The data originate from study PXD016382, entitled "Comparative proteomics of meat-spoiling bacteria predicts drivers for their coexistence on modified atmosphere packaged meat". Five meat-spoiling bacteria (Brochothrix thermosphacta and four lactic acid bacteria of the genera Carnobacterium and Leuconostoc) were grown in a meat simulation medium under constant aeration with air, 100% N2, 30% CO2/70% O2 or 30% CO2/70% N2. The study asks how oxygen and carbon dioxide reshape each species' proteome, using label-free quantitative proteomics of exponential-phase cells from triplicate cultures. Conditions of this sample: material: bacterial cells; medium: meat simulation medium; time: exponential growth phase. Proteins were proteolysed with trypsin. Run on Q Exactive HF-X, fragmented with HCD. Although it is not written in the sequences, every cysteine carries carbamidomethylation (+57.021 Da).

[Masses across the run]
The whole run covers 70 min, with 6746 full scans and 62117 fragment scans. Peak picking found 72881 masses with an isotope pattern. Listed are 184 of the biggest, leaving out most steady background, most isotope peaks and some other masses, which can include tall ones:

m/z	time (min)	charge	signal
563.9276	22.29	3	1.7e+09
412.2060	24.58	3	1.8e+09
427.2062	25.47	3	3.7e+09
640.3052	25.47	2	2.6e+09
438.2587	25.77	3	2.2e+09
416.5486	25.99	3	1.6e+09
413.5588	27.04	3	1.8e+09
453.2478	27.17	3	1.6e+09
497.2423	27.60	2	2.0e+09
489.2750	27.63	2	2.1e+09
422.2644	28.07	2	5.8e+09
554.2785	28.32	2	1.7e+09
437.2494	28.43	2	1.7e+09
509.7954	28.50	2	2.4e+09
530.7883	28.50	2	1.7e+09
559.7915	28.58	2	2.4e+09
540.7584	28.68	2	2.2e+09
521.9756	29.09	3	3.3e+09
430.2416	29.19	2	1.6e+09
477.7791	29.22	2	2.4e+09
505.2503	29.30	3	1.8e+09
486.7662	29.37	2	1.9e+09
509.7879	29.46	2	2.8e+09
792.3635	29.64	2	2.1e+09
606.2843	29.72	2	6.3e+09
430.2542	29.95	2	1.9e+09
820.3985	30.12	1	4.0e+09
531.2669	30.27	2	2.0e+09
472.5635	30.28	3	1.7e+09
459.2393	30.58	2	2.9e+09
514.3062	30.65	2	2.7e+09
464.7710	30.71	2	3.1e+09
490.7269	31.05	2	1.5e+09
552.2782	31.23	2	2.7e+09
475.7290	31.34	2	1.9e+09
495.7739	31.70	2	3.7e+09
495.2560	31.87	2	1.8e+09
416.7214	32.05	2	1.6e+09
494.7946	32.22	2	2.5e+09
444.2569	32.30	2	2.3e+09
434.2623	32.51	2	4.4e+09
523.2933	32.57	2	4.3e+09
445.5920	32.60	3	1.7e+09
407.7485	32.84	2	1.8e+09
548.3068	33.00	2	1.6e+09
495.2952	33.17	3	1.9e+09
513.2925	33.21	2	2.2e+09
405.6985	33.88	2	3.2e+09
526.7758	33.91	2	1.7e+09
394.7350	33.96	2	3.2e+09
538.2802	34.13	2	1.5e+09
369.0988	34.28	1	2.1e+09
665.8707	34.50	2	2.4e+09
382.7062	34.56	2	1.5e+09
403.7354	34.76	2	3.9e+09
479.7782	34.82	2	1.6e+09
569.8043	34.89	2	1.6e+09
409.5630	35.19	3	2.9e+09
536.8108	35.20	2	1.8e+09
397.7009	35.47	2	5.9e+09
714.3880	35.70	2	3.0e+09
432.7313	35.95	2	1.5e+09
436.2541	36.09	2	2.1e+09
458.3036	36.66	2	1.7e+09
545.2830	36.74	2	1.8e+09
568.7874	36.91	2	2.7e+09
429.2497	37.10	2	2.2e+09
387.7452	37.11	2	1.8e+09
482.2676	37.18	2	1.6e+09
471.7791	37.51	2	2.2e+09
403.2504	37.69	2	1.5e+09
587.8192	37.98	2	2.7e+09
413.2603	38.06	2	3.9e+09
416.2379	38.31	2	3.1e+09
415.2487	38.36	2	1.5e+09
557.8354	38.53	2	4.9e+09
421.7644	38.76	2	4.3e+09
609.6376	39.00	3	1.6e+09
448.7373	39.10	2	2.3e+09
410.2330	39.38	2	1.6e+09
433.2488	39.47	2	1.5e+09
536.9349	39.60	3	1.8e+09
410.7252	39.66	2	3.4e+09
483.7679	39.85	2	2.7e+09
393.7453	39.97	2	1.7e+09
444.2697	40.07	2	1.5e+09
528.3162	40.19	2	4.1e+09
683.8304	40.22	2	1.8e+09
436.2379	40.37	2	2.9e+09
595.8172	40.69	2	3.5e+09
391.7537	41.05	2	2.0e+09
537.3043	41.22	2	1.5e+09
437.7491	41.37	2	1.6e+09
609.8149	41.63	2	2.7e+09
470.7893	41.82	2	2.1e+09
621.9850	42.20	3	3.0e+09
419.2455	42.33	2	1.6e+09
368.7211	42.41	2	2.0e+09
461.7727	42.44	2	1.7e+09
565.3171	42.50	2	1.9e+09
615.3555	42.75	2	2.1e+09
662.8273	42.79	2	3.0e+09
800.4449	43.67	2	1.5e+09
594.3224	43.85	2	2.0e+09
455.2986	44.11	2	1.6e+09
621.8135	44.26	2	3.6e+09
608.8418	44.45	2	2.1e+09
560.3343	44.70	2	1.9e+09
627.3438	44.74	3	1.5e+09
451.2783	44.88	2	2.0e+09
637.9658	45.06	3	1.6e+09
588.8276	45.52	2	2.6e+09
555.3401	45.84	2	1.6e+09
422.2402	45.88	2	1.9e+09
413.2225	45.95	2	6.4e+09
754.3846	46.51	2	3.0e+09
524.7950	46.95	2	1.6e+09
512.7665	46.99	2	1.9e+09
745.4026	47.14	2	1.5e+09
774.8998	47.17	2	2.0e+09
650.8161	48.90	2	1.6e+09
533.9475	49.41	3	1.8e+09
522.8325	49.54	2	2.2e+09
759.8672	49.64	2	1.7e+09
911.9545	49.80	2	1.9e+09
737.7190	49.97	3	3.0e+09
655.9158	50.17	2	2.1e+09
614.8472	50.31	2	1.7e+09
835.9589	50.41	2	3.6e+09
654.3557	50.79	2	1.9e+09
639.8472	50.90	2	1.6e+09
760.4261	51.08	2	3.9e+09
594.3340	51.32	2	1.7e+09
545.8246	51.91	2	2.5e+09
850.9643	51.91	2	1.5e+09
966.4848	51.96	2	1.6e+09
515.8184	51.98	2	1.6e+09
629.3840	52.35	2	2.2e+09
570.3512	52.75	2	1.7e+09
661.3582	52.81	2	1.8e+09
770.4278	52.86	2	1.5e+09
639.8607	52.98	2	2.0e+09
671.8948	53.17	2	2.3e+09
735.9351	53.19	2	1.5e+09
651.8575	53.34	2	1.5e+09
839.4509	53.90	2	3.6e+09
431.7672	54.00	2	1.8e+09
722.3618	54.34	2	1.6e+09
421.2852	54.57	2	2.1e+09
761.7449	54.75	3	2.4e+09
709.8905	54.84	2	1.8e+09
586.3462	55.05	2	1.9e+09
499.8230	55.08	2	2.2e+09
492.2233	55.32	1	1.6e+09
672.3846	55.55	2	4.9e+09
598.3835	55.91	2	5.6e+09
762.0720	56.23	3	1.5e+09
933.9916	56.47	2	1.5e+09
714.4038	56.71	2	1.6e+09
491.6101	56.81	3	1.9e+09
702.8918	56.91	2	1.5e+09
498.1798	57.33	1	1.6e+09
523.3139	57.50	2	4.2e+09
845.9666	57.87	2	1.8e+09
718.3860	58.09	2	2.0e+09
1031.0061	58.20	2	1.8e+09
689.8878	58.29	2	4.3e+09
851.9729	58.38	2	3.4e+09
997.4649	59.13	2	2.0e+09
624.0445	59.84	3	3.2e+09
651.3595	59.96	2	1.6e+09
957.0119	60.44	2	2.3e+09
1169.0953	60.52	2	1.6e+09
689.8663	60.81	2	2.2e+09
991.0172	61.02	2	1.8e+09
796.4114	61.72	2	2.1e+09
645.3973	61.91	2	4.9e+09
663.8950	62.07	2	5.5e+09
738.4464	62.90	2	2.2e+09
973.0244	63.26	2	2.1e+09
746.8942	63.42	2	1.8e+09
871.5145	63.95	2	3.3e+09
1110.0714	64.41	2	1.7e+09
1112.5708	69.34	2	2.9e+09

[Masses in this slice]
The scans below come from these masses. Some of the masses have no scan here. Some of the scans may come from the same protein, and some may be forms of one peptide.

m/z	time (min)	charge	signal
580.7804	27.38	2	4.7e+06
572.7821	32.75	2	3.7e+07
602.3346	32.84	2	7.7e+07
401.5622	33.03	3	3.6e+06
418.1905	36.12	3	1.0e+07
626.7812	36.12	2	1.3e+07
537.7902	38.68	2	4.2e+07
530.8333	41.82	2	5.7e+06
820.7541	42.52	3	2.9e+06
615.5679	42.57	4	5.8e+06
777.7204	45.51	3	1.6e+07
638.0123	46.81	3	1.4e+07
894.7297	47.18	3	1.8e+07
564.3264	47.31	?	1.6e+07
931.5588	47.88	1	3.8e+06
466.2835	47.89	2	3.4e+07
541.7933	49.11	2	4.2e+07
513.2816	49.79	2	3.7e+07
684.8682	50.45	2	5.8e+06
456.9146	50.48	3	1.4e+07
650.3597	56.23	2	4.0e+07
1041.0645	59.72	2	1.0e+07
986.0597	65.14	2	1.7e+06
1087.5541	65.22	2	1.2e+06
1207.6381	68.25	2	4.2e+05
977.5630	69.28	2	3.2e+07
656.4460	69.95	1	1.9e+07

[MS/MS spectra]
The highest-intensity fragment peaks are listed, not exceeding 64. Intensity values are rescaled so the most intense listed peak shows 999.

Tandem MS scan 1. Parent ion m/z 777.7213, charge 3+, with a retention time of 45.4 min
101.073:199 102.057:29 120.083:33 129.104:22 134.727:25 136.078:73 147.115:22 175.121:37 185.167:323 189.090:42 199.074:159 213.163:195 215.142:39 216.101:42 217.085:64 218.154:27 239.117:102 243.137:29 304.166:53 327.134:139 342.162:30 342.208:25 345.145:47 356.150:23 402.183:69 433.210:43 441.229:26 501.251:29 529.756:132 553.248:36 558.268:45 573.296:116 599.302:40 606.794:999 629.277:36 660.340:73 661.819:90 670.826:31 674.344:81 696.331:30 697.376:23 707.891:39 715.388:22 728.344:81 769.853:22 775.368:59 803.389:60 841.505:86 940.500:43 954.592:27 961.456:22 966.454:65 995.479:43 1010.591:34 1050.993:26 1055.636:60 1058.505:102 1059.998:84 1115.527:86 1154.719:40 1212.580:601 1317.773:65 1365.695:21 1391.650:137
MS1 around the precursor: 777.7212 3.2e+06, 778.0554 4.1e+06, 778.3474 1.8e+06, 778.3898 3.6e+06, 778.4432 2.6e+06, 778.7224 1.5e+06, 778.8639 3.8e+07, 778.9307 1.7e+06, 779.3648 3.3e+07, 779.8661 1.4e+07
Assignment: VLESAGFHVPAGAEYETPEEAK - fairly confident, 90%
Source protein: Glutathione biosynthesis bifunctional protein GshAB (gshAB, A0A7Z8CXN3)
Ions assigned:
102.06 → imm(E)
120.08 → imm(F)
129.10 → y1-H2O
136.08 → imm(Y)
147.12 → y1
185.17 → a2
213.16 → b2
216.10 → internal SAG
218.15 → y2
342.16 → internal GFH
342.21 → b3
345.15 → internal ESAG
356.15 → internal PEE
441.23 → internal GFHV
573.30 → y5
674.34 → y6
696.33 → y13^2
803.39 → y7
940.50 → b9
966.45 → y8
995.48 → y19^2
1050.99 → y20-H2O^2
1060.00 → y20^2
1365.70 → b14
1391.65 → y13
Probable co-eluting peptide: THYVTLPSQIIQR, charge 2, m/z 778.44; its peaks: y1 175.12, b2 239.12, b3 402.18, b4 501.25, b6 715.39, y7 841.51, y8 954.59, y9 1055.64, y11 1317.77

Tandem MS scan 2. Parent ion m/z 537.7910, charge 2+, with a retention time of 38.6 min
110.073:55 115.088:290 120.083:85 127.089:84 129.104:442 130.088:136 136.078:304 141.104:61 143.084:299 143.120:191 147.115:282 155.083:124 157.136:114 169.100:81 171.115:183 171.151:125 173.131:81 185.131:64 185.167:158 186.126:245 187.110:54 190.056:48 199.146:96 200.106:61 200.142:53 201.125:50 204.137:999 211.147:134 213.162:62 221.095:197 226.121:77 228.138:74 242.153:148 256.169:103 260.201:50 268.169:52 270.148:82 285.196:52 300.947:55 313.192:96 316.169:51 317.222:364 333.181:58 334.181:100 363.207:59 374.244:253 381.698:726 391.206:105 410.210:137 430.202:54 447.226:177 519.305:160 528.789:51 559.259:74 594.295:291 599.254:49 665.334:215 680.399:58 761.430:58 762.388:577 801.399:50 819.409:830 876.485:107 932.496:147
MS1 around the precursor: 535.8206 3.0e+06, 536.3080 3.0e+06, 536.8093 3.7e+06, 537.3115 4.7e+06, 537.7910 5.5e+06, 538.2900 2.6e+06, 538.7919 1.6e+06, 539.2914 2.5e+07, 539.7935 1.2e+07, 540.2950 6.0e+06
Assignment: AALGPAFNEGK - confident, 99%
Source protein: Glutathione biosynthesis bifunctional protein GshAB (gshAB, A0A7Z8CXN3)
Ions assigned:
115.09 → a2
120.08 → imm(F)
127.09 → internal GP-CO
129.10 → y1-H2O
130.09 → y1-NH3
141.10 → internal PA-CO
143.08 → b2
143.12 → internal LG-CO
147.12 → y1
155.08 → internal GP
157.14 → internal AL-CO
169.10 → internal PA
171.12 → internal LG
185.13 → internal AL
186.13 → y2-H2O
187.11 → y2-NH3
204.14 → y2
226.12 → internal GPA
242.15 → internal ALG
256.17 → b3
268.17 → internal LGP
285.20 → a4
313.19 → b4
316.17 → internal PAF
333.18 → y3
381.70 → y7^2
410.21 → y8^2
430.20 → y4-NH3
447.23 → y4
528.79 → prec-H2O^2
559.26 → internal PAFNE
594.30 → y5
665.33 → y6
762.39 → y7
801.40 → y8-H2O
819.41 → y8
932.50 → y9

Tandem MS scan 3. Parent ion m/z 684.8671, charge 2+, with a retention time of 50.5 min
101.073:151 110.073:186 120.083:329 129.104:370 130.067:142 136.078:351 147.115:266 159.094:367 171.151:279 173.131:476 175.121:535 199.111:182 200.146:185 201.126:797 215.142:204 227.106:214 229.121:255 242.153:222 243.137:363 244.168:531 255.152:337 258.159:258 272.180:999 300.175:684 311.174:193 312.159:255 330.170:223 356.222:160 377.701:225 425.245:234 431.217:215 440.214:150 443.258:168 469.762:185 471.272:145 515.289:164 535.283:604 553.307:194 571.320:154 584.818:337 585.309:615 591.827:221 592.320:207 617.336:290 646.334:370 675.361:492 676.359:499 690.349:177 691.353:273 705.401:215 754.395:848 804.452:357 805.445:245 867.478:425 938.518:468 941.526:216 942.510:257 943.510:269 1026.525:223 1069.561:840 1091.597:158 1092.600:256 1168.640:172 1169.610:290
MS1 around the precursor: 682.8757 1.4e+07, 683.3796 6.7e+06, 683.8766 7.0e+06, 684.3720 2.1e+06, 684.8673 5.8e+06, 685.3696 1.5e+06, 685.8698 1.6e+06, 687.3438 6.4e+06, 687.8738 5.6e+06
Assignment: WLMAIHDVVER - confident, 99%
Source protein: Glutathione biosynthesis bifunctional protein GshAB (gshAB, A0A7Z8CXN3)
Ions assigned:
110.07 → imm(H)
159.09 → imm(W)
175.12 → y1
272.18 → a2
300.18 → b2
377.70 → y6^2
431.22 → b3
469.76 → y8^2
535.28 → y9^2
591.83 → y10^2
617.34 → y5
676.36 → prec-NH3^2
754.40 → y6
867.48 → y7
938.52 → y8
1069.56 → y9

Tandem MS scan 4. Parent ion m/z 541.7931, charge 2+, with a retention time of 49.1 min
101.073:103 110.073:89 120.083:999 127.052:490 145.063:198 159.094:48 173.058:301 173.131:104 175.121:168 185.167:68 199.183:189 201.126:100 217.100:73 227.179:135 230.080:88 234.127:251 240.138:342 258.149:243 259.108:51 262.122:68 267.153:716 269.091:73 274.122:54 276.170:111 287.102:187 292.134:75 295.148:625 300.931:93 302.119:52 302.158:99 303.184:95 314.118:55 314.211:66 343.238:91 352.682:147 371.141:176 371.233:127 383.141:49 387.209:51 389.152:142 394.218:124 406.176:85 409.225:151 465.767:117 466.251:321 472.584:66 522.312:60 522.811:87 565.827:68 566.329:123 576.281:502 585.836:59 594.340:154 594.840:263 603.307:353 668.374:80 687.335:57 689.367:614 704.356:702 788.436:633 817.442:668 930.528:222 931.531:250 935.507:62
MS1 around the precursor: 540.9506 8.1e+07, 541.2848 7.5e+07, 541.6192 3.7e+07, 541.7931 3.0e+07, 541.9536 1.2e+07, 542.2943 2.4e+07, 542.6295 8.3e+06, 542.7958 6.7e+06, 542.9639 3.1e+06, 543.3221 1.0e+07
Assignment: FFVLGNETR - confident, 99%
Source protein: Glutathione biosynthesis bifunctional protein GshAB (gshAB, A0A7Z8CXN3)
Ions assigned:
120.08 → imm(F)
175.12 → y1
267.15 → a2
276.17 → y2
295.15 → b2
394.22 → b3
576.28 → y5
689.37 → y6
788.44 → y7
935.51 → y8
Probable co-eluting peptide: GDNFGSLIITHYQR, charge 3, m/z 540.95; its peaks: b2 173.06, b3 287.10, y2 303.18, y4 603.31, y5 704.36, y6 817.44, y7 930.53

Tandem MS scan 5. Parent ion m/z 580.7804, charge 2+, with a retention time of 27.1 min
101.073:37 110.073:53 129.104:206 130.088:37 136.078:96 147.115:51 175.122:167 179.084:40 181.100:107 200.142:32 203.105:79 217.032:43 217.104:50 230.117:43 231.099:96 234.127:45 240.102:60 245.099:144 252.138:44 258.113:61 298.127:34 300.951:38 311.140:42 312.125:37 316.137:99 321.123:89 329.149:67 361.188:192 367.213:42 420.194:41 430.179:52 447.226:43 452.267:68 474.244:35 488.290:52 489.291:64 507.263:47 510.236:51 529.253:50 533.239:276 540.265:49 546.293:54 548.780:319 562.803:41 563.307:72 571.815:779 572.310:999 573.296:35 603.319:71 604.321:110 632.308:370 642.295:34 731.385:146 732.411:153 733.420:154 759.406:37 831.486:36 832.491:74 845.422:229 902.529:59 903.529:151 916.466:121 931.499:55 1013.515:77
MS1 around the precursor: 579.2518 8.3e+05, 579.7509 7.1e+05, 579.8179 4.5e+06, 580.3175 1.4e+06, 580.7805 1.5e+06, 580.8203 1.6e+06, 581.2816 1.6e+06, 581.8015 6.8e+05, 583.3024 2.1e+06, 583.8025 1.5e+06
Assignment: M(+15.99)PANVVGDGER - confident, 99%
Source protein: Glutathione biosynthesis bifunctional protein GshAB (gshAB, A0A7Z8CXN3)
Ions assigned:
175.12 → y1
181.10 → b2-CH4SO
217.10 → a2
245.10 → b2
252.14 → b3-CH4SO
298.13 → b3-H2O
316.14 → b3
329.15 → internal VGDG
361.19 → y3
430.18 → b4
507.26 → y10^2
529.25 → b5
533.24 → y5
548.78 → prec-CH4SO^2
632.31 → y6
731.39 → y7
845.42 → y8
916.47 → y9
1013.52 → y10

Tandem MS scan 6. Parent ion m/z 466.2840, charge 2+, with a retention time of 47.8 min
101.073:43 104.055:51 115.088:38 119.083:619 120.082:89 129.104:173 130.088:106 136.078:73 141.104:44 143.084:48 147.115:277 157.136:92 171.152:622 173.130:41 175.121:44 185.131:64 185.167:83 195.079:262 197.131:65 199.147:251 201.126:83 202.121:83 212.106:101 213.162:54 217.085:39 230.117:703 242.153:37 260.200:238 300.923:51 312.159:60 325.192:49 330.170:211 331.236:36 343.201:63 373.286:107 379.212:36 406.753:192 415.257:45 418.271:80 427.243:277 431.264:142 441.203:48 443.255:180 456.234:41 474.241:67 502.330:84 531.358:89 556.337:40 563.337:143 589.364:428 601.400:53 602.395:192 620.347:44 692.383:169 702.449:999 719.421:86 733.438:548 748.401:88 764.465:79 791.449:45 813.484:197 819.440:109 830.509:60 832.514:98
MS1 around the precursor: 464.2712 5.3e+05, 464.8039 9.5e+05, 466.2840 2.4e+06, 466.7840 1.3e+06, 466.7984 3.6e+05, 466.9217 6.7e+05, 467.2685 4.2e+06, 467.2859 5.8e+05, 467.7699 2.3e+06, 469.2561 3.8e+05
Assignment: TQLSELLK - confident, 99%
Source protein: Glutathione biosynthesis bifunctional protein GshAB (gshAB, A0A7Z8CXN3)
Ions assigned:
101.07 → imm(Q)
129.10 → y1-H2O
130.09 → y1-NH3
147.12 → y1
202.12 → a2
212.11 → b2-H2O
230.12 → b2
260.20 → y2
312.16 → internal LSE-H2O
325.19 → b3-H2O
330.17 → internal LSE
343.20 → b3
373.29 → y3
406.75 → y7-H2O^2
443.26 → internal LSEL
502.33 → y4
589.36 → y5
702.45 → y6
813.48 → y7-NH3
830.51 → y7

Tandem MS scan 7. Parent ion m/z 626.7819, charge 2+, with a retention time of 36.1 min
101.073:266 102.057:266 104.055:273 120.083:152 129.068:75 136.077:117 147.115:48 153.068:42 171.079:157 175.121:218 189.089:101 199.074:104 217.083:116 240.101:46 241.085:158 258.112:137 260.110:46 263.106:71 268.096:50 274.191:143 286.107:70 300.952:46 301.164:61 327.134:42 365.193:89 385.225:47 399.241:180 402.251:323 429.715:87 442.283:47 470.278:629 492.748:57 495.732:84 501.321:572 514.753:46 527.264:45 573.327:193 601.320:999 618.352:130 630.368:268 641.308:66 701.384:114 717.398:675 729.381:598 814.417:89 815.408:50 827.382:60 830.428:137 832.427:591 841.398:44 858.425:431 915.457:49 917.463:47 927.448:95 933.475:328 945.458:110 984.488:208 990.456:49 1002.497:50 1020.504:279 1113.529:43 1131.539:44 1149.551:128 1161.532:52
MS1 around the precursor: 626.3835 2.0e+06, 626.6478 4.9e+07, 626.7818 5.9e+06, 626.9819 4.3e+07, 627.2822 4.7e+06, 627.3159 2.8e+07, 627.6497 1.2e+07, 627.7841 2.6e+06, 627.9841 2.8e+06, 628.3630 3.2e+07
Assignment: FDYWNHQDK - fairly confident, 90%
Source protein: Glutathione biosynthesis bifunctional protein GshAB (gshAB, A0A7Z8CXN3)
Ions assigned:
101.07 → imm(Q)
120.08 → imm(F)
136.08 → imm(Y)
147.12 → y1
263.11 → b2
495.73 → y7^2
527.26 → y4
641.31 → y5
990.46 → y7
Probable co-eluting peptide: RLEAMQESTDSEVQVR, charge 3, m/z 626.65; its peaks: y1 175.12, y2 274.19, b3 399.24, y3 402.25, b4 470.28, y4 501.32, b5 601.32, y5 630.37, y6 717.40, b6 729.38, y7 832.43, b7 858.43, y8 933.48, b8 945.46, y9 1020.50, y10 1149.55, b10 1161.53

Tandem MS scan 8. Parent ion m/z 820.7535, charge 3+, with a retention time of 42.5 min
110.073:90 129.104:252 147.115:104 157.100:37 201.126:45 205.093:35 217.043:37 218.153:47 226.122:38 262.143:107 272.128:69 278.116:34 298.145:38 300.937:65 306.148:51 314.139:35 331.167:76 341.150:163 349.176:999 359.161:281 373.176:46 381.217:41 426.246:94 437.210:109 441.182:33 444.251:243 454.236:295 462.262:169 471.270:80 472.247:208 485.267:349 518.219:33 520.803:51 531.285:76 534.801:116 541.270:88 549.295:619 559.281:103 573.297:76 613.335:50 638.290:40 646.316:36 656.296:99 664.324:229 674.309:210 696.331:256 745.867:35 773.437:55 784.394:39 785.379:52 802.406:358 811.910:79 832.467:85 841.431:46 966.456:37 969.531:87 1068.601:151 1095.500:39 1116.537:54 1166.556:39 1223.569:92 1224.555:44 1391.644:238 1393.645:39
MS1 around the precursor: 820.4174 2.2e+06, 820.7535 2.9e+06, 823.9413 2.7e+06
Assignment: KVLESAGFHVPAGAEYETPEEAK as its M+1 isotope - fairly confident, 85% or none of these - doubtful, 15%
Source protein: Glutathione biosynthesis bifunctional protein GshAB (gshAB, A0A7Z8CXN3)
Ions assigned:
110.07 → imm(H)
129.10 → y1-H2O
147.12 → y1
201.13 → y2-NH3
218.15 → y2
226.12 → internal PAG
485.27 → b9^2
534.80 → b10^2
573.30 → y5
696.33 → y13^2
745.87 → y14^2
785.38 → y7-H2O
832.47 → b8
966.46 → y8
969.53 → b9
1068.60 → b10
1095.50 → y9
1116.54 → y21^2
1223.57 → y11
1391.64 → y13

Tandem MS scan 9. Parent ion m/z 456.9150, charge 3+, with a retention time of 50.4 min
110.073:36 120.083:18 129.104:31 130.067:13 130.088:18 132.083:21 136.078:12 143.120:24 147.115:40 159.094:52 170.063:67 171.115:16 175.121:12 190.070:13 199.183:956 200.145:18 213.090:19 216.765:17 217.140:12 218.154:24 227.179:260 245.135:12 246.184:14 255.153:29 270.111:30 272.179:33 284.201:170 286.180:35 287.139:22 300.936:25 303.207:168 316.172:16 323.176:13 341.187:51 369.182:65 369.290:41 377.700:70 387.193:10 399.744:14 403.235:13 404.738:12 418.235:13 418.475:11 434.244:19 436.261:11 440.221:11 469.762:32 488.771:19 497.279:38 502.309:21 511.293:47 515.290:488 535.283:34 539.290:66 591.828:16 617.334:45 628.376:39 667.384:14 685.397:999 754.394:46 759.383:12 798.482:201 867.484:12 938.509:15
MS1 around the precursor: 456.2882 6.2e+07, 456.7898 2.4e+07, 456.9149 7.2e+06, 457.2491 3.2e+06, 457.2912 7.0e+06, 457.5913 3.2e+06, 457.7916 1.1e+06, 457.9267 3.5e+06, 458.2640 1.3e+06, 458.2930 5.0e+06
Same neutral mass as scan 3, in a different charge state and at about the same time. The peaks in common include that scan's y5, y6, y6^2, y7, y8, y8^2, y9^2 and y10^2.
Assignment: WLMAIHDVVER - fairly confident, 90%
Source protein: Glutathione biosynthesis bifunctional protein GshAB (gshAB, A0A7Z8CXN3)
Ions assigned:
110.07 → imm(H)
159.09 → imm(W)
175.12 → y1
272.18 → a2
287.14 → y2-NH3
377.70 → y6^2
403.24 → y3
434.24 → y7^2
469.76 → y8^2
502.31 → y4
535.28 → y9^2
591.83 → y10^2
617.33 → y5
754.39 → y6
867.48 → y7
938.51 → y8
Probable co-eluting peptide: LLGLPDGVK, charge 2, m/z 456.29; its peaks: y1 147.12, b2 227.18, y2 246.18, b3 284.20, y3 303.21, y4 418.24, y5 515.29, y6 628.38, y7 685.40, y8 798.48

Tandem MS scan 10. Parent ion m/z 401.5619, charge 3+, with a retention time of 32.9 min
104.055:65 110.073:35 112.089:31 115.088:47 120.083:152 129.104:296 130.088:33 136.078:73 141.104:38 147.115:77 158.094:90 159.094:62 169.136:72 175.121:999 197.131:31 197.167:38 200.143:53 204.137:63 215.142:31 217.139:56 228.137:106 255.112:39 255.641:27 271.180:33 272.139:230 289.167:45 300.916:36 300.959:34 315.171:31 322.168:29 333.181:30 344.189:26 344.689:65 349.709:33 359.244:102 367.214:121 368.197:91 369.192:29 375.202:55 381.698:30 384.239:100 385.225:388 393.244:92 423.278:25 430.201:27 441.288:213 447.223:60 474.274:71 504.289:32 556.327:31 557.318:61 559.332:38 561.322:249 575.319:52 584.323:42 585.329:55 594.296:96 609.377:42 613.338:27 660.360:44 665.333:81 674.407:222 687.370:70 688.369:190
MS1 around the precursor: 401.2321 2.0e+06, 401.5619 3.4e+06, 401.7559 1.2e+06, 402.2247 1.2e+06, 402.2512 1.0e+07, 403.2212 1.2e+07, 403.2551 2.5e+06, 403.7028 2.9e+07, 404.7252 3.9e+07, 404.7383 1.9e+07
Relative to scan 2, the neutral mass is about 128.10 Da heavier. Shared peaks include that scan's y1, y2, y3, y4, y5, y6 and y7^2. Shifted by that mass: that scan's b2 to 271.18 (b3 here), b4 to 441.29 (b5 here).
Assignment: KAALGPAFNEGK - confident, 99%
Source protein: Glutathione biosynthesis bifunctional protein GshAB (gshAB, A0A7Z8CXN3)
Ions assigned:
120.08 → imm(F)
129.10 → y1-H2O
130.09 → y1-NH3
147.12 → y1
200.14 → b2
204.14 → y2
271.18 → b3
315.17 → y3-H2O
333.18 → y3
381.70 → y7^2
423.28 → b5-H2O
430.20 → y4-NH3
441.29 → b5
447.22 → y4
594.30 → y5
609.38 → b7
665.33 → y6

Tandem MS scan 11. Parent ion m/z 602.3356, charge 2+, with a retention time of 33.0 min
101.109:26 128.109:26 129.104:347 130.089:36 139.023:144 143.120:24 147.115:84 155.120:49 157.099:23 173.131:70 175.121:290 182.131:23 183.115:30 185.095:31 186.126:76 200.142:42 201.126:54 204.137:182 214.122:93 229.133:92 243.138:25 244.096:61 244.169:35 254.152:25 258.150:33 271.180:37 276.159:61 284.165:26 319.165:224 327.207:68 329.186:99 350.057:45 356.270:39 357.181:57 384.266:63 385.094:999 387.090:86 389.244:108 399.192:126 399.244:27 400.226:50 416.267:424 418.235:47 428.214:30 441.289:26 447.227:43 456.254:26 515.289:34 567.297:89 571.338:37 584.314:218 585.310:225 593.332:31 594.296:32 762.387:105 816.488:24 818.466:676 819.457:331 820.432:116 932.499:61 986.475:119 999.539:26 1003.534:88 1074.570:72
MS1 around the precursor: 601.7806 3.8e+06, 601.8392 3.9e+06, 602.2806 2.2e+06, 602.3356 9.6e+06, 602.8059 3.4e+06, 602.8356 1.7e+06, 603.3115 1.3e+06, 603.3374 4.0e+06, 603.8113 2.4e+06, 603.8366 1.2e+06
Assignment: KAALGPAFNEGK as its M+1 isotope - fairly confident, 90%
Source protein: Glutathione biosynthesis bifunctional protein GshAB (gshAB, A0A7Z8CXN3)
Ions assigned:
101.11 → a1
129.10 → y1-H2O
130.09 → y1-NH3
147.12 → y1
182.13 → b2-H2O
183.12 → b2-NH3
186.13 → y2-H2O
200.14 → b2
204.14 → y2
254.15 → b3-NH3
271.18 → b3
356.27 → a4
384.27 → b4
441.29 → b5
447.23 → y4
594.30 → y5
762.39 → y7
932.50 → y9
999.54 → b10
1003.53 → y10
1074.57 → y11

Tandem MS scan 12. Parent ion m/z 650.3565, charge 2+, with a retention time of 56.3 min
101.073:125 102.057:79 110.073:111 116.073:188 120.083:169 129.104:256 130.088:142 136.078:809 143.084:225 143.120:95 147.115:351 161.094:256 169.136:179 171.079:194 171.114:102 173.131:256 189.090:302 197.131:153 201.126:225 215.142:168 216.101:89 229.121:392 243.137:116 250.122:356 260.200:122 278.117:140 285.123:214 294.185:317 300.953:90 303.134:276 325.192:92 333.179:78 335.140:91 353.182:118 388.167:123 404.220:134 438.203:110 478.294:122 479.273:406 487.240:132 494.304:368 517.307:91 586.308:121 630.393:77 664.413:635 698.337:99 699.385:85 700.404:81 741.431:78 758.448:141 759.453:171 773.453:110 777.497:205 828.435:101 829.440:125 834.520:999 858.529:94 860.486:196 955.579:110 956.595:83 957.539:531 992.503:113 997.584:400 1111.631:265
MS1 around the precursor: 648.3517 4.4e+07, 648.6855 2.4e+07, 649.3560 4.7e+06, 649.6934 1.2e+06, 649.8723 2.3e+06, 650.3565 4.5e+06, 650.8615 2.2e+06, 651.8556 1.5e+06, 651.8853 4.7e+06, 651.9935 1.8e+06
Assignment: STNYGLGISIFK - fairly confident, 90%
Source protein: Glutathione biosynthesis bifunctional protein GshAB (gshAB, A0A7Z8CXN3)
Ions assigned:
120.08 → imm(F)
129.10 → y1-H2O
130.09 → y1-NH3
136.08 → imm(Y)
143.12 → internal GL-CO
147.12 → y1
161.09 → a2
171.08 → b2-H2O
171.11 → internal GL
173.13 → internal IS-CO
189.09 → b2
201.13 → internal IS
216.10 → internal TN
250.12 → internal NY-CO
278.12 → internal NY
285.12 → b3-H2O
294.19 → y2
303.13 → b3
335.14 → internal NYG
494.30 → y4
664.41 → y6
777.50 → y7
834.52 → y8
997.58 → y9
1111.63 → y10

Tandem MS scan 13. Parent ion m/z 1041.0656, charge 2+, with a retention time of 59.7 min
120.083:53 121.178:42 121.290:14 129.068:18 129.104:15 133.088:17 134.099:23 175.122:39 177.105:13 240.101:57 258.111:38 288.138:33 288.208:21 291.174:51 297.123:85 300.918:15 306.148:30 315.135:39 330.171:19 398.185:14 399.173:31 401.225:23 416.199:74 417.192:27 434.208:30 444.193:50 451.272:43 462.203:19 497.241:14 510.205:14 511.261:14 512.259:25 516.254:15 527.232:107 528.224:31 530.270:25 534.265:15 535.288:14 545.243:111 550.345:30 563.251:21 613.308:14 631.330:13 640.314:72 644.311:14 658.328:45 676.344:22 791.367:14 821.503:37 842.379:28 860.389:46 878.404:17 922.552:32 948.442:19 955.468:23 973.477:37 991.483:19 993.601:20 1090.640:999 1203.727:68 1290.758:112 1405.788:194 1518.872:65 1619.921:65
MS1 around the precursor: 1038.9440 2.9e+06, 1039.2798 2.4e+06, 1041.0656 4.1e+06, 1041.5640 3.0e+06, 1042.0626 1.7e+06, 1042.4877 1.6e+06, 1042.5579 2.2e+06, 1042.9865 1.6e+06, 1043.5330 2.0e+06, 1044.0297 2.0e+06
Assignment: EQGFTIDSIPATGTIVYLR - confident, 99%
Source protein: Glutathione biosynthesis bifunctional protein GshAB (gshAB, A0A7Z8CXN3)
Ions assigned:
120.08 → imm(F)
175.12 → y1
240.10 → b2-H2O
258.11 → b2
288.14 → internal GFT-H2O
288.21 → y2
297.12 → b3-H2O
306.15 → internal GFT
315.14 → b3
330.17 → internal TID
434.21 → a4
444.19 → b4-H2O
451.27 → y3
462.20 → b4
545.24 → b5-H2O
550.35 → y4
563.25 → b5
658.33 → b6-H2O
676.34 → b6
791.37 → b7
821.50 → y7
860.39 → b8-H2O
878.40 → b8
922.55 → y8
973.48 → b9-H2O
991.48 → b9
1090.64 → y10
1203.73 → y11
1290.76 → y12
1405.79 → y13
1518.87 → y14
1619.92 → y15

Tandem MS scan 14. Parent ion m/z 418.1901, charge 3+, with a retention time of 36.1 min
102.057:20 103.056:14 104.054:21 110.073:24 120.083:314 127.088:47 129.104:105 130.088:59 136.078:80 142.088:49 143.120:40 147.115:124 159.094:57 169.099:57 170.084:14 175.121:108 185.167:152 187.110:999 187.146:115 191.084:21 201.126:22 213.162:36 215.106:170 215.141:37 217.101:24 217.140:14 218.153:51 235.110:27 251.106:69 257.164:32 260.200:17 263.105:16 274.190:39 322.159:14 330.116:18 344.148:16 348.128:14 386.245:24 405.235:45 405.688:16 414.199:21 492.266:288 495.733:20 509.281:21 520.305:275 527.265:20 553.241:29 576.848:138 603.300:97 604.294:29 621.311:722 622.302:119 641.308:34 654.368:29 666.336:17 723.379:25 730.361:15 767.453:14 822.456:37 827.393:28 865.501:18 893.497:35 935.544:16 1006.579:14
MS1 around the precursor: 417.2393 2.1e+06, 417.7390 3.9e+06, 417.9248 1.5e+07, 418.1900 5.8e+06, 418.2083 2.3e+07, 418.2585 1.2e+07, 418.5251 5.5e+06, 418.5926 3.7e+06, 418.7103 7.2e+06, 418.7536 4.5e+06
Same neutral mass as scan 7, at another charge and at about the same time. Shared peaks include scan 7's b2, y1, y4, y5 and y7^2.
Assignment: FDYWNHQDK - confident, 99%
Source protein: Glutathione biosynthesis bifunctional protein GshAB (gshAB, A0A7Z8CXN3)
Ions assigned:
110.07 → imm(H)
120.08 → imm(F)
129.10 → y1-H2O
130.09 → y1-NH3
136.08 → imm(Y)
147.12 → y1
159.09 → imm(W)
235.11 → a2
263.11 → b2
405.69 → y6-NH3^2
414.20 → y6^2
495.73 → y7^2
527.27 → y4
553.24 → y8^2
641.31 → y5
827.39 → y6
Probable co-eluting peptide: DVESMVR, charge 2, m/z 418.21; its peaks: y1 175.12, b2 215.11, y2 274.19, b3 344.15, y3 405.24, y4 492.27, y5 621.31

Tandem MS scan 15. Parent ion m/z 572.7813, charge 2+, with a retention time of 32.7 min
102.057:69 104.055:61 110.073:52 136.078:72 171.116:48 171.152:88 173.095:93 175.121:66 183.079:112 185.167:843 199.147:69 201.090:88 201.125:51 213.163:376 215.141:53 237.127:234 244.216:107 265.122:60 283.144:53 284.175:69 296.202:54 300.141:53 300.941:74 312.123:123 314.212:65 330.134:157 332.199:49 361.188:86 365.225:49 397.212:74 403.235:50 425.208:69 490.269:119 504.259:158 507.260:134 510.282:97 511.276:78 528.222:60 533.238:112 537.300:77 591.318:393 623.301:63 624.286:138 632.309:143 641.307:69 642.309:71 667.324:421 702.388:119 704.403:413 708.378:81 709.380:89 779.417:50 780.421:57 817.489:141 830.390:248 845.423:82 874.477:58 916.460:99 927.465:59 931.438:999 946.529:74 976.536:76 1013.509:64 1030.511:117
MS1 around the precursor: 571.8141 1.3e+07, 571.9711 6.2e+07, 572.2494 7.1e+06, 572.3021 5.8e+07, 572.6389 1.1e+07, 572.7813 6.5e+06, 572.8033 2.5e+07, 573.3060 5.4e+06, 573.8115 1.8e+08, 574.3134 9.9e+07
Compared with scan 5, the neutral mass is about 16.00 Da lighter. The peaks in common include scan 5's y1, y3, y5, y6, y8, y9, y10 and y10^2. Shifted by that mass: that scan's b3 to 300.14.
Assignment: MPANVVGDGER - fairly confident, 90%
Source protein: Glutathione biosynthesis bifunctional protein GshAB (gshAB, A0A7Z8CXN3)
Ions assigned:
102.06 → imm(E)
104.06 → imm(M)
175.12 → y1
300.14 → b3
361.19 → y3
507.26 → y10^2
533.24 → y5
632.31 → y6
845.42 → y8
916.46 → y9
1013.51 → y10
Probable co-eluting peptide: QNNGNIPPVAPTPEHK, charge 3, m/z 571.64; its peaks: y2 284.18, b5 528.22, b6 641.31, y6 708.38, y7 779.42

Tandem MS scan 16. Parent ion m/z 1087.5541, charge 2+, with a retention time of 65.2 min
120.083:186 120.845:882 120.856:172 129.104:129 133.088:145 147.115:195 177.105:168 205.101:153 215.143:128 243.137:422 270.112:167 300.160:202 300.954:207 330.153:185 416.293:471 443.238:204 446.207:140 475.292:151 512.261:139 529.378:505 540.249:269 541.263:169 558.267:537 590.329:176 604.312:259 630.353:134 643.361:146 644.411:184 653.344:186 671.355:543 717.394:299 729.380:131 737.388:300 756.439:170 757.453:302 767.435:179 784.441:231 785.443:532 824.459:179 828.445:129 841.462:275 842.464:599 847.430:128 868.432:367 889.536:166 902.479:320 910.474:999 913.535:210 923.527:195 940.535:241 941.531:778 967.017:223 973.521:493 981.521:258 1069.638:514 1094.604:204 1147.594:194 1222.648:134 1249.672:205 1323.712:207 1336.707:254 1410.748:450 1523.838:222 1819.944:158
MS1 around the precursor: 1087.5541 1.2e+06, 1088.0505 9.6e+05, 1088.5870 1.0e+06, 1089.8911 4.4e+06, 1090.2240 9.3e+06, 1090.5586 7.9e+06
Assignment: GFEGMELSTQLLMFDSIQK - fairly confident, 90%
Source protein: Glutathione biosynthesis bifunctional protein GshAB (gshAB, A0A7Z8CXN3)
Ions assigned:
120.08 → imm(F)
129.10 → y1-H2O
147.12 → y1
177.11 → a2
205.10 → b2
475.29 → y4
737.39 → y6
868.43 → y7
981.52 → y8
1094.60 → y9
1323.71 → y11
1410.75 → y12
1523.84 → y13
Probable co-eluting peptide: LEIPGDTLSYIAGQIDSNIR, charge 2, m/z 1088.08; its peaks: b2 243.14, y5 604.31, y6 717.39, y8 902.48, y9 973.52, y11 1249.67, y12 1336.71, y17 1819.94

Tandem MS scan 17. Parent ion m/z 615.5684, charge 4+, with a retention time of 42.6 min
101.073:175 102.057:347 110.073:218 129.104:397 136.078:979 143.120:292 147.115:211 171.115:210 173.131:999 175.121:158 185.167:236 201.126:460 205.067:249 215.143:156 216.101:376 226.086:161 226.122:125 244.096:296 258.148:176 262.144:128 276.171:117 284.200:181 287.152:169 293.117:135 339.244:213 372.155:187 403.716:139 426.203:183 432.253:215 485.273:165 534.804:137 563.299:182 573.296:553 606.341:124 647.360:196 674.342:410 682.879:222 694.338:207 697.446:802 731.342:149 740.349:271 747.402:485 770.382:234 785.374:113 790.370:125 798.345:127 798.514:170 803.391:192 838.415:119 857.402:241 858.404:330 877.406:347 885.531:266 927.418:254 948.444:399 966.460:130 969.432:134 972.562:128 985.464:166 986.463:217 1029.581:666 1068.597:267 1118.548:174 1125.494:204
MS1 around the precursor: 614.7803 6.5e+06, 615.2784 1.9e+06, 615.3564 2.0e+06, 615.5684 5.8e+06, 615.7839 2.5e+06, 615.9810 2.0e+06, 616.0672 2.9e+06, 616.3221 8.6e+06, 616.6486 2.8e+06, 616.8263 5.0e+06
Compared with scan 1, this peptide measures about 128.10 Da heavier. The peaks in common include scan 1's y1, y5, y6, y7 and y8. Shifted by that mass: that scan's b9 to 1068.60 (b10 here).
Assignment: KVLESAGFHVPAGAEYETPEEAK - fairly confident, 90%
Source protein: Glutathione biosynthesis bifunctional protein GshAB (gshAB, A0A7Z8CXN3)
Ions assigned:
102.06 → imm(E)
110.07 → imm(H)
129.10 → y1-H2O
136.08 → imm(Y)
147.12 → y1
201.13 → y2-NH3
216.10 → internal SAG
226.12 → internal PAG
287.15 → y5^2
426.20 → internal PAGAE
485.27 → b9^2
534.80 → b10^2
573.30 → y5
647.36 → b13^2
674.34 → y6
682.88 → b14^2
747.40 → b15^2
785.37 → y7-H2O
803.39 → y7
948.44 → y8-H2O
966.46 → y8
986.46 → y19-H2O^2
1068.60 → b10
Probable co-eluting peptide: NEQYMMGLDK, charge 2, m/z 614.78; its peaks: b2 244.10, y2 262.14, b3 372.16, y4 432.25, y6 694.34, y7 857.40, y8 985.46

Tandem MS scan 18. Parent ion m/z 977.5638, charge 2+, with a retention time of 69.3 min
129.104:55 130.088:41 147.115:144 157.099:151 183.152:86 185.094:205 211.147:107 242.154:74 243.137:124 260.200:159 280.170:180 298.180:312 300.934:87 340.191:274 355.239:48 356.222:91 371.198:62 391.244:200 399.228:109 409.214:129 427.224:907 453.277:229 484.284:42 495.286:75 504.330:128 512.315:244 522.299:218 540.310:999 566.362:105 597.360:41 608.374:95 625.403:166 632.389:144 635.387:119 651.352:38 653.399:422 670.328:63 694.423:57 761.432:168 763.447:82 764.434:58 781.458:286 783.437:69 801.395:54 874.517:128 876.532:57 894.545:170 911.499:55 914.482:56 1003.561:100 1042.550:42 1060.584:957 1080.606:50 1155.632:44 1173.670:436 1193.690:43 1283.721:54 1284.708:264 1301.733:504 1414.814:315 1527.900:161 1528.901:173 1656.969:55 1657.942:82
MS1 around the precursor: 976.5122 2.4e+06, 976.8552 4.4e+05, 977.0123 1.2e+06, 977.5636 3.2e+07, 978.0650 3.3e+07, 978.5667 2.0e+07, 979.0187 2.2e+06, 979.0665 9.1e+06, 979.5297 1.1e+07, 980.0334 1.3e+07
Assignment: SPLELIQLGEIEQLMLK - confident, 99%
Source protein: Glutathione biosynthesis bifunctional protein GshAB (gshAB, A0A7Z8CXN3)
Ions assigned:
129.10 → y1-H2O
130.09 → y1-NH3
147.12 → y1
157.10 → a2
183.15 → internal PL-CO
185.09 → b2
211.15 → internal PL
242.15 → internal IQ
243.14 → internal LE
260.20 → y2
280.17 → b3-H2O
298.18 → b3
340.19 → internal PLE
355.24 → internal LIQ
356.22 → internal LEL
371.20 → internal IEQ
391.24 → y3
399.23 → a4
409.21 → b4-H2O
427.22 → b4
453.28 → internal PLEL
484.28 → internal ELIQ
504.33 → y4
512.32 → a5
522.30 → b5-H2O
540.31 → b5
566.36 → internal PLELI
625.40 → a6
632.39 → y5
635.39 → b6-H2O
653.40 → b6
694.42 → internal PLELIQ
761.43 → y6
763.45 → b7-H2O
764.43 → b7-NH3
781.46 → b7
874.52 → y7
876.53 → b8-H2O
894.55 → b8
1003.56 → y8
1060.58 → y9
1080.61 → b10
1173.67 → y10
1193.69 → b11
1283.72 → y11-H2O
1284.71 → y11-NH3
1301.73 → y11
1414.81 → y12
1527.90 → y13
1528.90 → y13+i

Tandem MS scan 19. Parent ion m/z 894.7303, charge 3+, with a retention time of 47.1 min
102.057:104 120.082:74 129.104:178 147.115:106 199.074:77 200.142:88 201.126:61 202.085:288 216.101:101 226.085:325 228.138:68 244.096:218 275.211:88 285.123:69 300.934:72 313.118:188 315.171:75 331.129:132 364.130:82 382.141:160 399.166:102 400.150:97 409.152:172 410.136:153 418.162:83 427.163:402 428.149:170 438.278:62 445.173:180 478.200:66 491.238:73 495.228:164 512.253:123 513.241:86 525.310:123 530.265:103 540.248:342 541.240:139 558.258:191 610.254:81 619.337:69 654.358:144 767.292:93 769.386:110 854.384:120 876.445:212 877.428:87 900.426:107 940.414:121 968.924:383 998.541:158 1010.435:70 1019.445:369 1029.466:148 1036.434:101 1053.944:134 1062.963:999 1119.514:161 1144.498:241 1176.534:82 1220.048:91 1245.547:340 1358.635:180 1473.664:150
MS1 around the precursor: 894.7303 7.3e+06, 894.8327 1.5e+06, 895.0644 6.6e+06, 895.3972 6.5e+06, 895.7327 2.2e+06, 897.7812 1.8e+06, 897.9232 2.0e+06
Assignment: ENSNISTGGDSFDLTDEMDESYKK - confident, 99%
Source protein: Glutathione biosynthesis bifunctional protein GshAB (gshAB, A0A7Z8CXN3)
Ions assigned:
102.06 → a1
120.08 → imm(F)
129.10 → y1-H2O
147.12 → y1
200.14 → internal NI-CO
201.13 → internal IS
202.09 → internal NS
216.10 → a2
226.09 → b2-H2O
228.14 → internal NI
244.10 → b2
275.21 → y2
313.12 → b3-H2O
315.17 → internal SNI
331.13 → b3
427.16 → b4-H2O
428.15 → b4-NH3
438.28 → y3
445.17 → b4
525.31 → y4
530.27 → a5
540.25 → b5-H2O
558.26 → b5
654.36 → y5
769.39 → y6
854.38 → y14^2
900.43 → y7
940.41 → y16^2
968.92 → y17^2
1010.44 → y18-H2O^2
1019.45 → y18^2
1029.47 → y8
1062.96 → y19^2
1119.51 → y20^2
1144.50 → y9
1176.53 → y21^2
1220.05 → y22^2
1245.55 → y10
1358.64 → y11
1473.66 → y12

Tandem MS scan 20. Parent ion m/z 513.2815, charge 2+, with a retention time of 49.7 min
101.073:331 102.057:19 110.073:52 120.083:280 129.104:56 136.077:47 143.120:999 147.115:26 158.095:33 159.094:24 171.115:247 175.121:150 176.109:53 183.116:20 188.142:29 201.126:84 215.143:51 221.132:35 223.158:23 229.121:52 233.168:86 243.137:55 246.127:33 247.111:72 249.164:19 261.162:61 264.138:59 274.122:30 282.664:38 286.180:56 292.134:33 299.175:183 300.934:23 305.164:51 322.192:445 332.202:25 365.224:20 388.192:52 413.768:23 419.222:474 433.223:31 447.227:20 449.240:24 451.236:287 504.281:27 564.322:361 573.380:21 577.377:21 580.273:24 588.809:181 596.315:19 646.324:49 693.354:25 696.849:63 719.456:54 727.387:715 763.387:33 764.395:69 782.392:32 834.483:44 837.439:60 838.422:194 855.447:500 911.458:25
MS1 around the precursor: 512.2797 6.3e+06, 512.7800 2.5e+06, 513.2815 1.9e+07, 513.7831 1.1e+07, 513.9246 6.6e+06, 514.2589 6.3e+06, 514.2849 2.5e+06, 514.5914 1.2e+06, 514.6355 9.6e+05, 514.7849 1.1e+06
Assignment: GIQYLEFR - confident, 99%
Source protein: Glutathione biosynthesis bifunctional protein GshAB (gshAB, A0A7Z8CXN3)
Ions assigned:
101.07 → imm(Q)
102.06 → imm(E)
120.08 → imm(F)
136.08 → imm(Y)
143.12 → a2
158.10 → y1-NH3
171.12 → b2
175.12 → y1
215.14 → internal LE-CO
243.14 → internal LE
264.14 → internal QY-CO
282.66 → y4^2
292.13 → internal QY
299.18 → b3
305.16 → y2-NH3
322.19 → y2
419.22 → y6-H2O^2
433.22 → y3-H2O
451.24 → y3
504.28 → prec-H2O^2
564.32 → y4
727.39 → y5
837.44 → y6-H2O
838.42 → y6-NH3
855.45 → y6

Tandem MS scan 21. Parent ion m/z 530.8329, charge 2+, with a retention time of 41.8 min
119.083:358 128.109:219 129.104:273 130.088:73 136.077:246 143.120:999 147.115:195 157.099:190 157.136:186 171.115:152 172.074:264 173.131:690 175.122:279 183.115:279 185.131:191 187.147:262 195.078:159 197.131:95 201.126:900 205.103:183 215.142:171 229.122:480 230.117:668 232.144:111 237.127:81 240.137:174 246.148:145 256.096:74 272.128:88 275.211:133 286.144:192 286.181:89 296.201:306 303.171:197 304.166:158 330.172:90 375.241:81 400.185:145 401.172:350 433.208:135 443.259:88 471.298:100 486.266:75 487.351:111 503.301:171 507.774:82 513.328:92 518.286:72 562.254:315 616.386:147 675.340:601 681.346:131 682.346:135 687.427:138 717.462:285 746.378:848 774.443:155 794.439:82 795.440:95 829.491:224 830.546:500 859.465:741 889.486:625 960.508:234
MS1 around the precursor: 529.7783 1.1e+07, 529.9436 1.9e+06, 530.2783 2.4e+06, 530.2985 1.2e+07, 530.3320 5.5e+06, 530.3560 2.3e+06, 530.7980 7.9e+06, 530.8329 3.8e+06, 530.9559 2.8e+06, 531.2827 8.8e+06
Assignment: TQLSELLKK as its M+1 isotope - tentative, 55% or none of these - tentative, 45%
Source protein: Glutathione biosynthesis bifunctional protein GshAB (gshAB, A0A7Z8CXN3), if the peptide is right
Ions assigned:
129.10 → y1-H2O
130.09 → y1-NH3
147.12 → y1
230.12 → b2
275.21 → y2
471.30 → y8-NH3^2
717.46 → y6
830.55 → y7

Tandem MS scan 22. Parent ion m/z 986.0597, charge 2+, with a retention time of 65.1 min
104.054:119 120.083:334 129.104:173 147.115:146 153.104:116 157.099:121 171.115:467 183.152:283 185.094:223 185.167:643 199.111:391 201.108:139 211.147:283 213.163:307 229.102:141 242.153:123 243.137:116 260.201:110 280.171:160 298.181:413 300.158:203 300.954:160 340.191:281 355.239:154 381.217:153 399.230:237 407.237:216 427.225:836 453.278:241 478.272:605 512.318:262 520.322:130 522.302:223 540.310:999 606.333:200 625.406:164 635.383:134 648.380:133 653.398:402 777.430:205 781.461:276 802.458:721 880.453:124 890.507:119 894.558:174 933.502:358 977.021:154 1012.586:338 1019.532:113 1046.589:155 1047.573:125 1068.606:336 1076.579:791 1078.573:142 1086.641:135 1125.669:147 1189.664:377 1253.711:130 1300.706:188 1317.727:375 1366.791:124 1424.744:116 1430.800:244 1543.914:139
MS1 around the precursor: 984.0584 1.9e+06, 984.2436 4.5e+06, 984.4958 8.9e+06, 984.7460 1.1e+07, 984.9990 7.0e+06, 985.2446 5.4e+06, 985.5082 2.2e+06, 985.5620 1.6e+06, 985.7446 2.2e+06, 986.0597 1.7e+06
Assignment: SPLELIQLGEIEQLM(+15.99)LK as its M+1 isotope - confident, 99%
Source protein: Glutathione biosynthesis bifunctional protein GshAB (gshAB, A0A7Z8CXN3)
Ions assigned:
104.05 → imm(M)
129.10 → y1-H2O
147.12 → y1
157.10 → a2
171.12 → internal LG
183.15 → internal PL-CO
185.09 → b2
211.15 → internal PL
242.15 → internal IQ
243.14 → internal LE
260.20 → y2
280.17 → b3-H2O
298.18 → b3
300.16 → internal LGE
340.19 → internal PLE
355.24 → internal LIQ
399.23 → a4
407.24 → y3
427.23 → b4
453.28 → internal PLEL
512.32 → a5
520.32 → y4
522.30 → b5-H2O
540.31 → b5
635.38 → b6-H2O
648.38 → y5
653.40 → b6
777.43 → y6
781.46 → b7
890.51 → y7
1012.59 → y9-CH4SO
1076.58 → y9
1125.67 → y10-CH4SO
1189.66 → y10
1300.71 → y11-NH3
1317.73 → y11
1430.80 → y12
1543.91 → y13

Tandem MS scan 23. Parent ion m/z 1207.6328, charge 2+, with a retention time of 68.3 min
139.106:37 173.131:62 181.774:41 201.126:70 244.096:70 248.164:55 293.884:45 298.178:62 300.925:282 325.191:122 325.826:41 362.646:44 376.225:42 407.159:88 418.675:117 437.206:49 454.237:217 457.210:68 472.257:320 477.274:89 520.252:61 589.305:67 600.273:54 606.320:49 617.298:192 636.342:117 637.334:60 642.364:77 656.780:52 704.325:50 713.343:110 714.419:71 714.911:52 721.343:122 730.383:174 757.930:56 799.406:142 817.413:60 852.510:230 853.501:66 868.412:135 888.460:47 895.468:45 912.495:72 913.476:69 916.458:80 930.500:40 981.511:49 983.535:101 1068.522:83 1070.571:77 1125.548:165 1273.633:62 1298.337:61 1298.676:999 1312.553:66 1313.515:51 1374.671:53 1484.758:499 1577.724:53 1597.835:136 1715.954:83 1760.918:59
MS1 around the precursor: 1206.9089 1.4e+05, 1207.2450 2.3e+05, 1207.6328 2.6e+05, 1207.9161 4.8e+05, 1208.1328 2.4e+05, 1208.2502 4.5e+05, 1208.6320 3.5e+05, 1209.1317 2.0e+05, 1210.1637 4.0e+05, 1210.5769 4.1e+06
Assignment: SLPLNEYIWPMSMPIGLPAER - confident, 99%
Source protein: Glutathione biosynthesis bifunctional protein GshAB (gshAB, A0A7Z8CXN3)
Ions assigned:
173.13 → a2
201.13 → b2
244.10 → internal NE
298.18 → b3
325.19 → internal PLN
407.16 → internal NEY
454.24 → y4-H2O
472.26 → y4
617.30 → internal PLNEY
636.34 → b6-H2O
637.33 → b6-NH3
642.36 → y6
730.38 → internal PLNEYI
799.41 → y14^2
817.41 → b7
852.51 → y8
912.50 → b8-H2O
913.48 → b8-NH3
930.50 → b8
983.54 → y9
1070.57 → y10
1298.68 → y12
1484.76 → y13
1597.84 → y14
1760.92 → y15

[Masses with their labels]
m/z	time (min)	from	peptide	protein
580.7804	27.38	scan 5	M(+15.99)PANVVGDGER	gshAB
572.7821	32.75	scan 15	MPANVVGDGER	gshAB
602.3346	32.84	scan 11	KAALGPAFNEGK as its M+1 isotope	gshAB
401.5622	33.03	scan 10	KAALGPAFNEGK	gshAB
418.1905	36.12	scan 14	FDYWNHQDK	gshAB
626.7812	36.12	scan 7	FDYWNHQDK	gshAB
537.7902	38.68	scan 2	AALGPAFNEGK	gshAB
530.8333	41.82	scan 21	TQLSELLKK as its M+1 isotope (uncertain)	gshAB, if the peptide is right
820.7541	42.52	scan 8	KVLESAGFHVPAGAEYETPEEAK as its M+1 isotope	gshAB
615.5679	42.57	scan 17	KVLESAGFHVPAGAEYETPEEAK	gshAB
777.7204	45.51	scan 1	VLESAGFHVPAGAEYETPEEAK	gshAB
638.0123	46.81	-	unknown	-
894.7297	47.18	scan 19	ENSNISTGGDSFDLTDEMDESYKK	gshAB
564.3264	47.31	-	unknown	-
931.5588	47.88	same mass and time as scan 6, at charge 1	TQLSELLK	gshAB
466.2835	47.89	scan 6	TQLSELLK	gshAB
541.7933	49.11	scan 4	FFVLGNETR	gshAB
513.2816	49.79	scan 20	GIQYLEFR	gshAB
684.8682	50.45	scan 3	WLMAIHDVVER	gshAB
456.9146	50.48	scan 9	WLMAIHDVVER	gshAB
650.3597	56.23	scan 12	STNYGLGISIFK	gshAB
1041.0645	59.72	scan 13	EQGFTIDSIPATGTIVYLR	gshAB
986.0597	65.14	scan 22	SPLELIQLGEIEQLM(+15.99)LK as its M+1 isotope	gshAB
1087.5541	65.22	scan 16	GFEGMELSTQLLMFDSIQK	gshAB
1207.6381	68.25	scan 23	SLPLNEYIWPMSMPIGLPAER	gshAB
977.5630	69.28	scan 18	SPLELIQLGEIEQLMLK	gshAB
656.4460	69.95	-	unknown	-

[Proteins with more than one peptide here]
- Scans 1, 2, 3, 4, 5, 6, 7, 8, 9, 10, 11, 12, 13, 14, 15, 16, 17, 18, 19, 20, 22 and 23: 16 peptides of Glutathione biosynthesis bifunctional protein GshAB (gshAB, A0A7Z8CXN3). These scans cover residues 2-21, 80-111, 280-287, 427-445, 495-526, 534-545, 580-588, 594-604 and 625-684 of its 767 residues. Scan 21 may belong here too.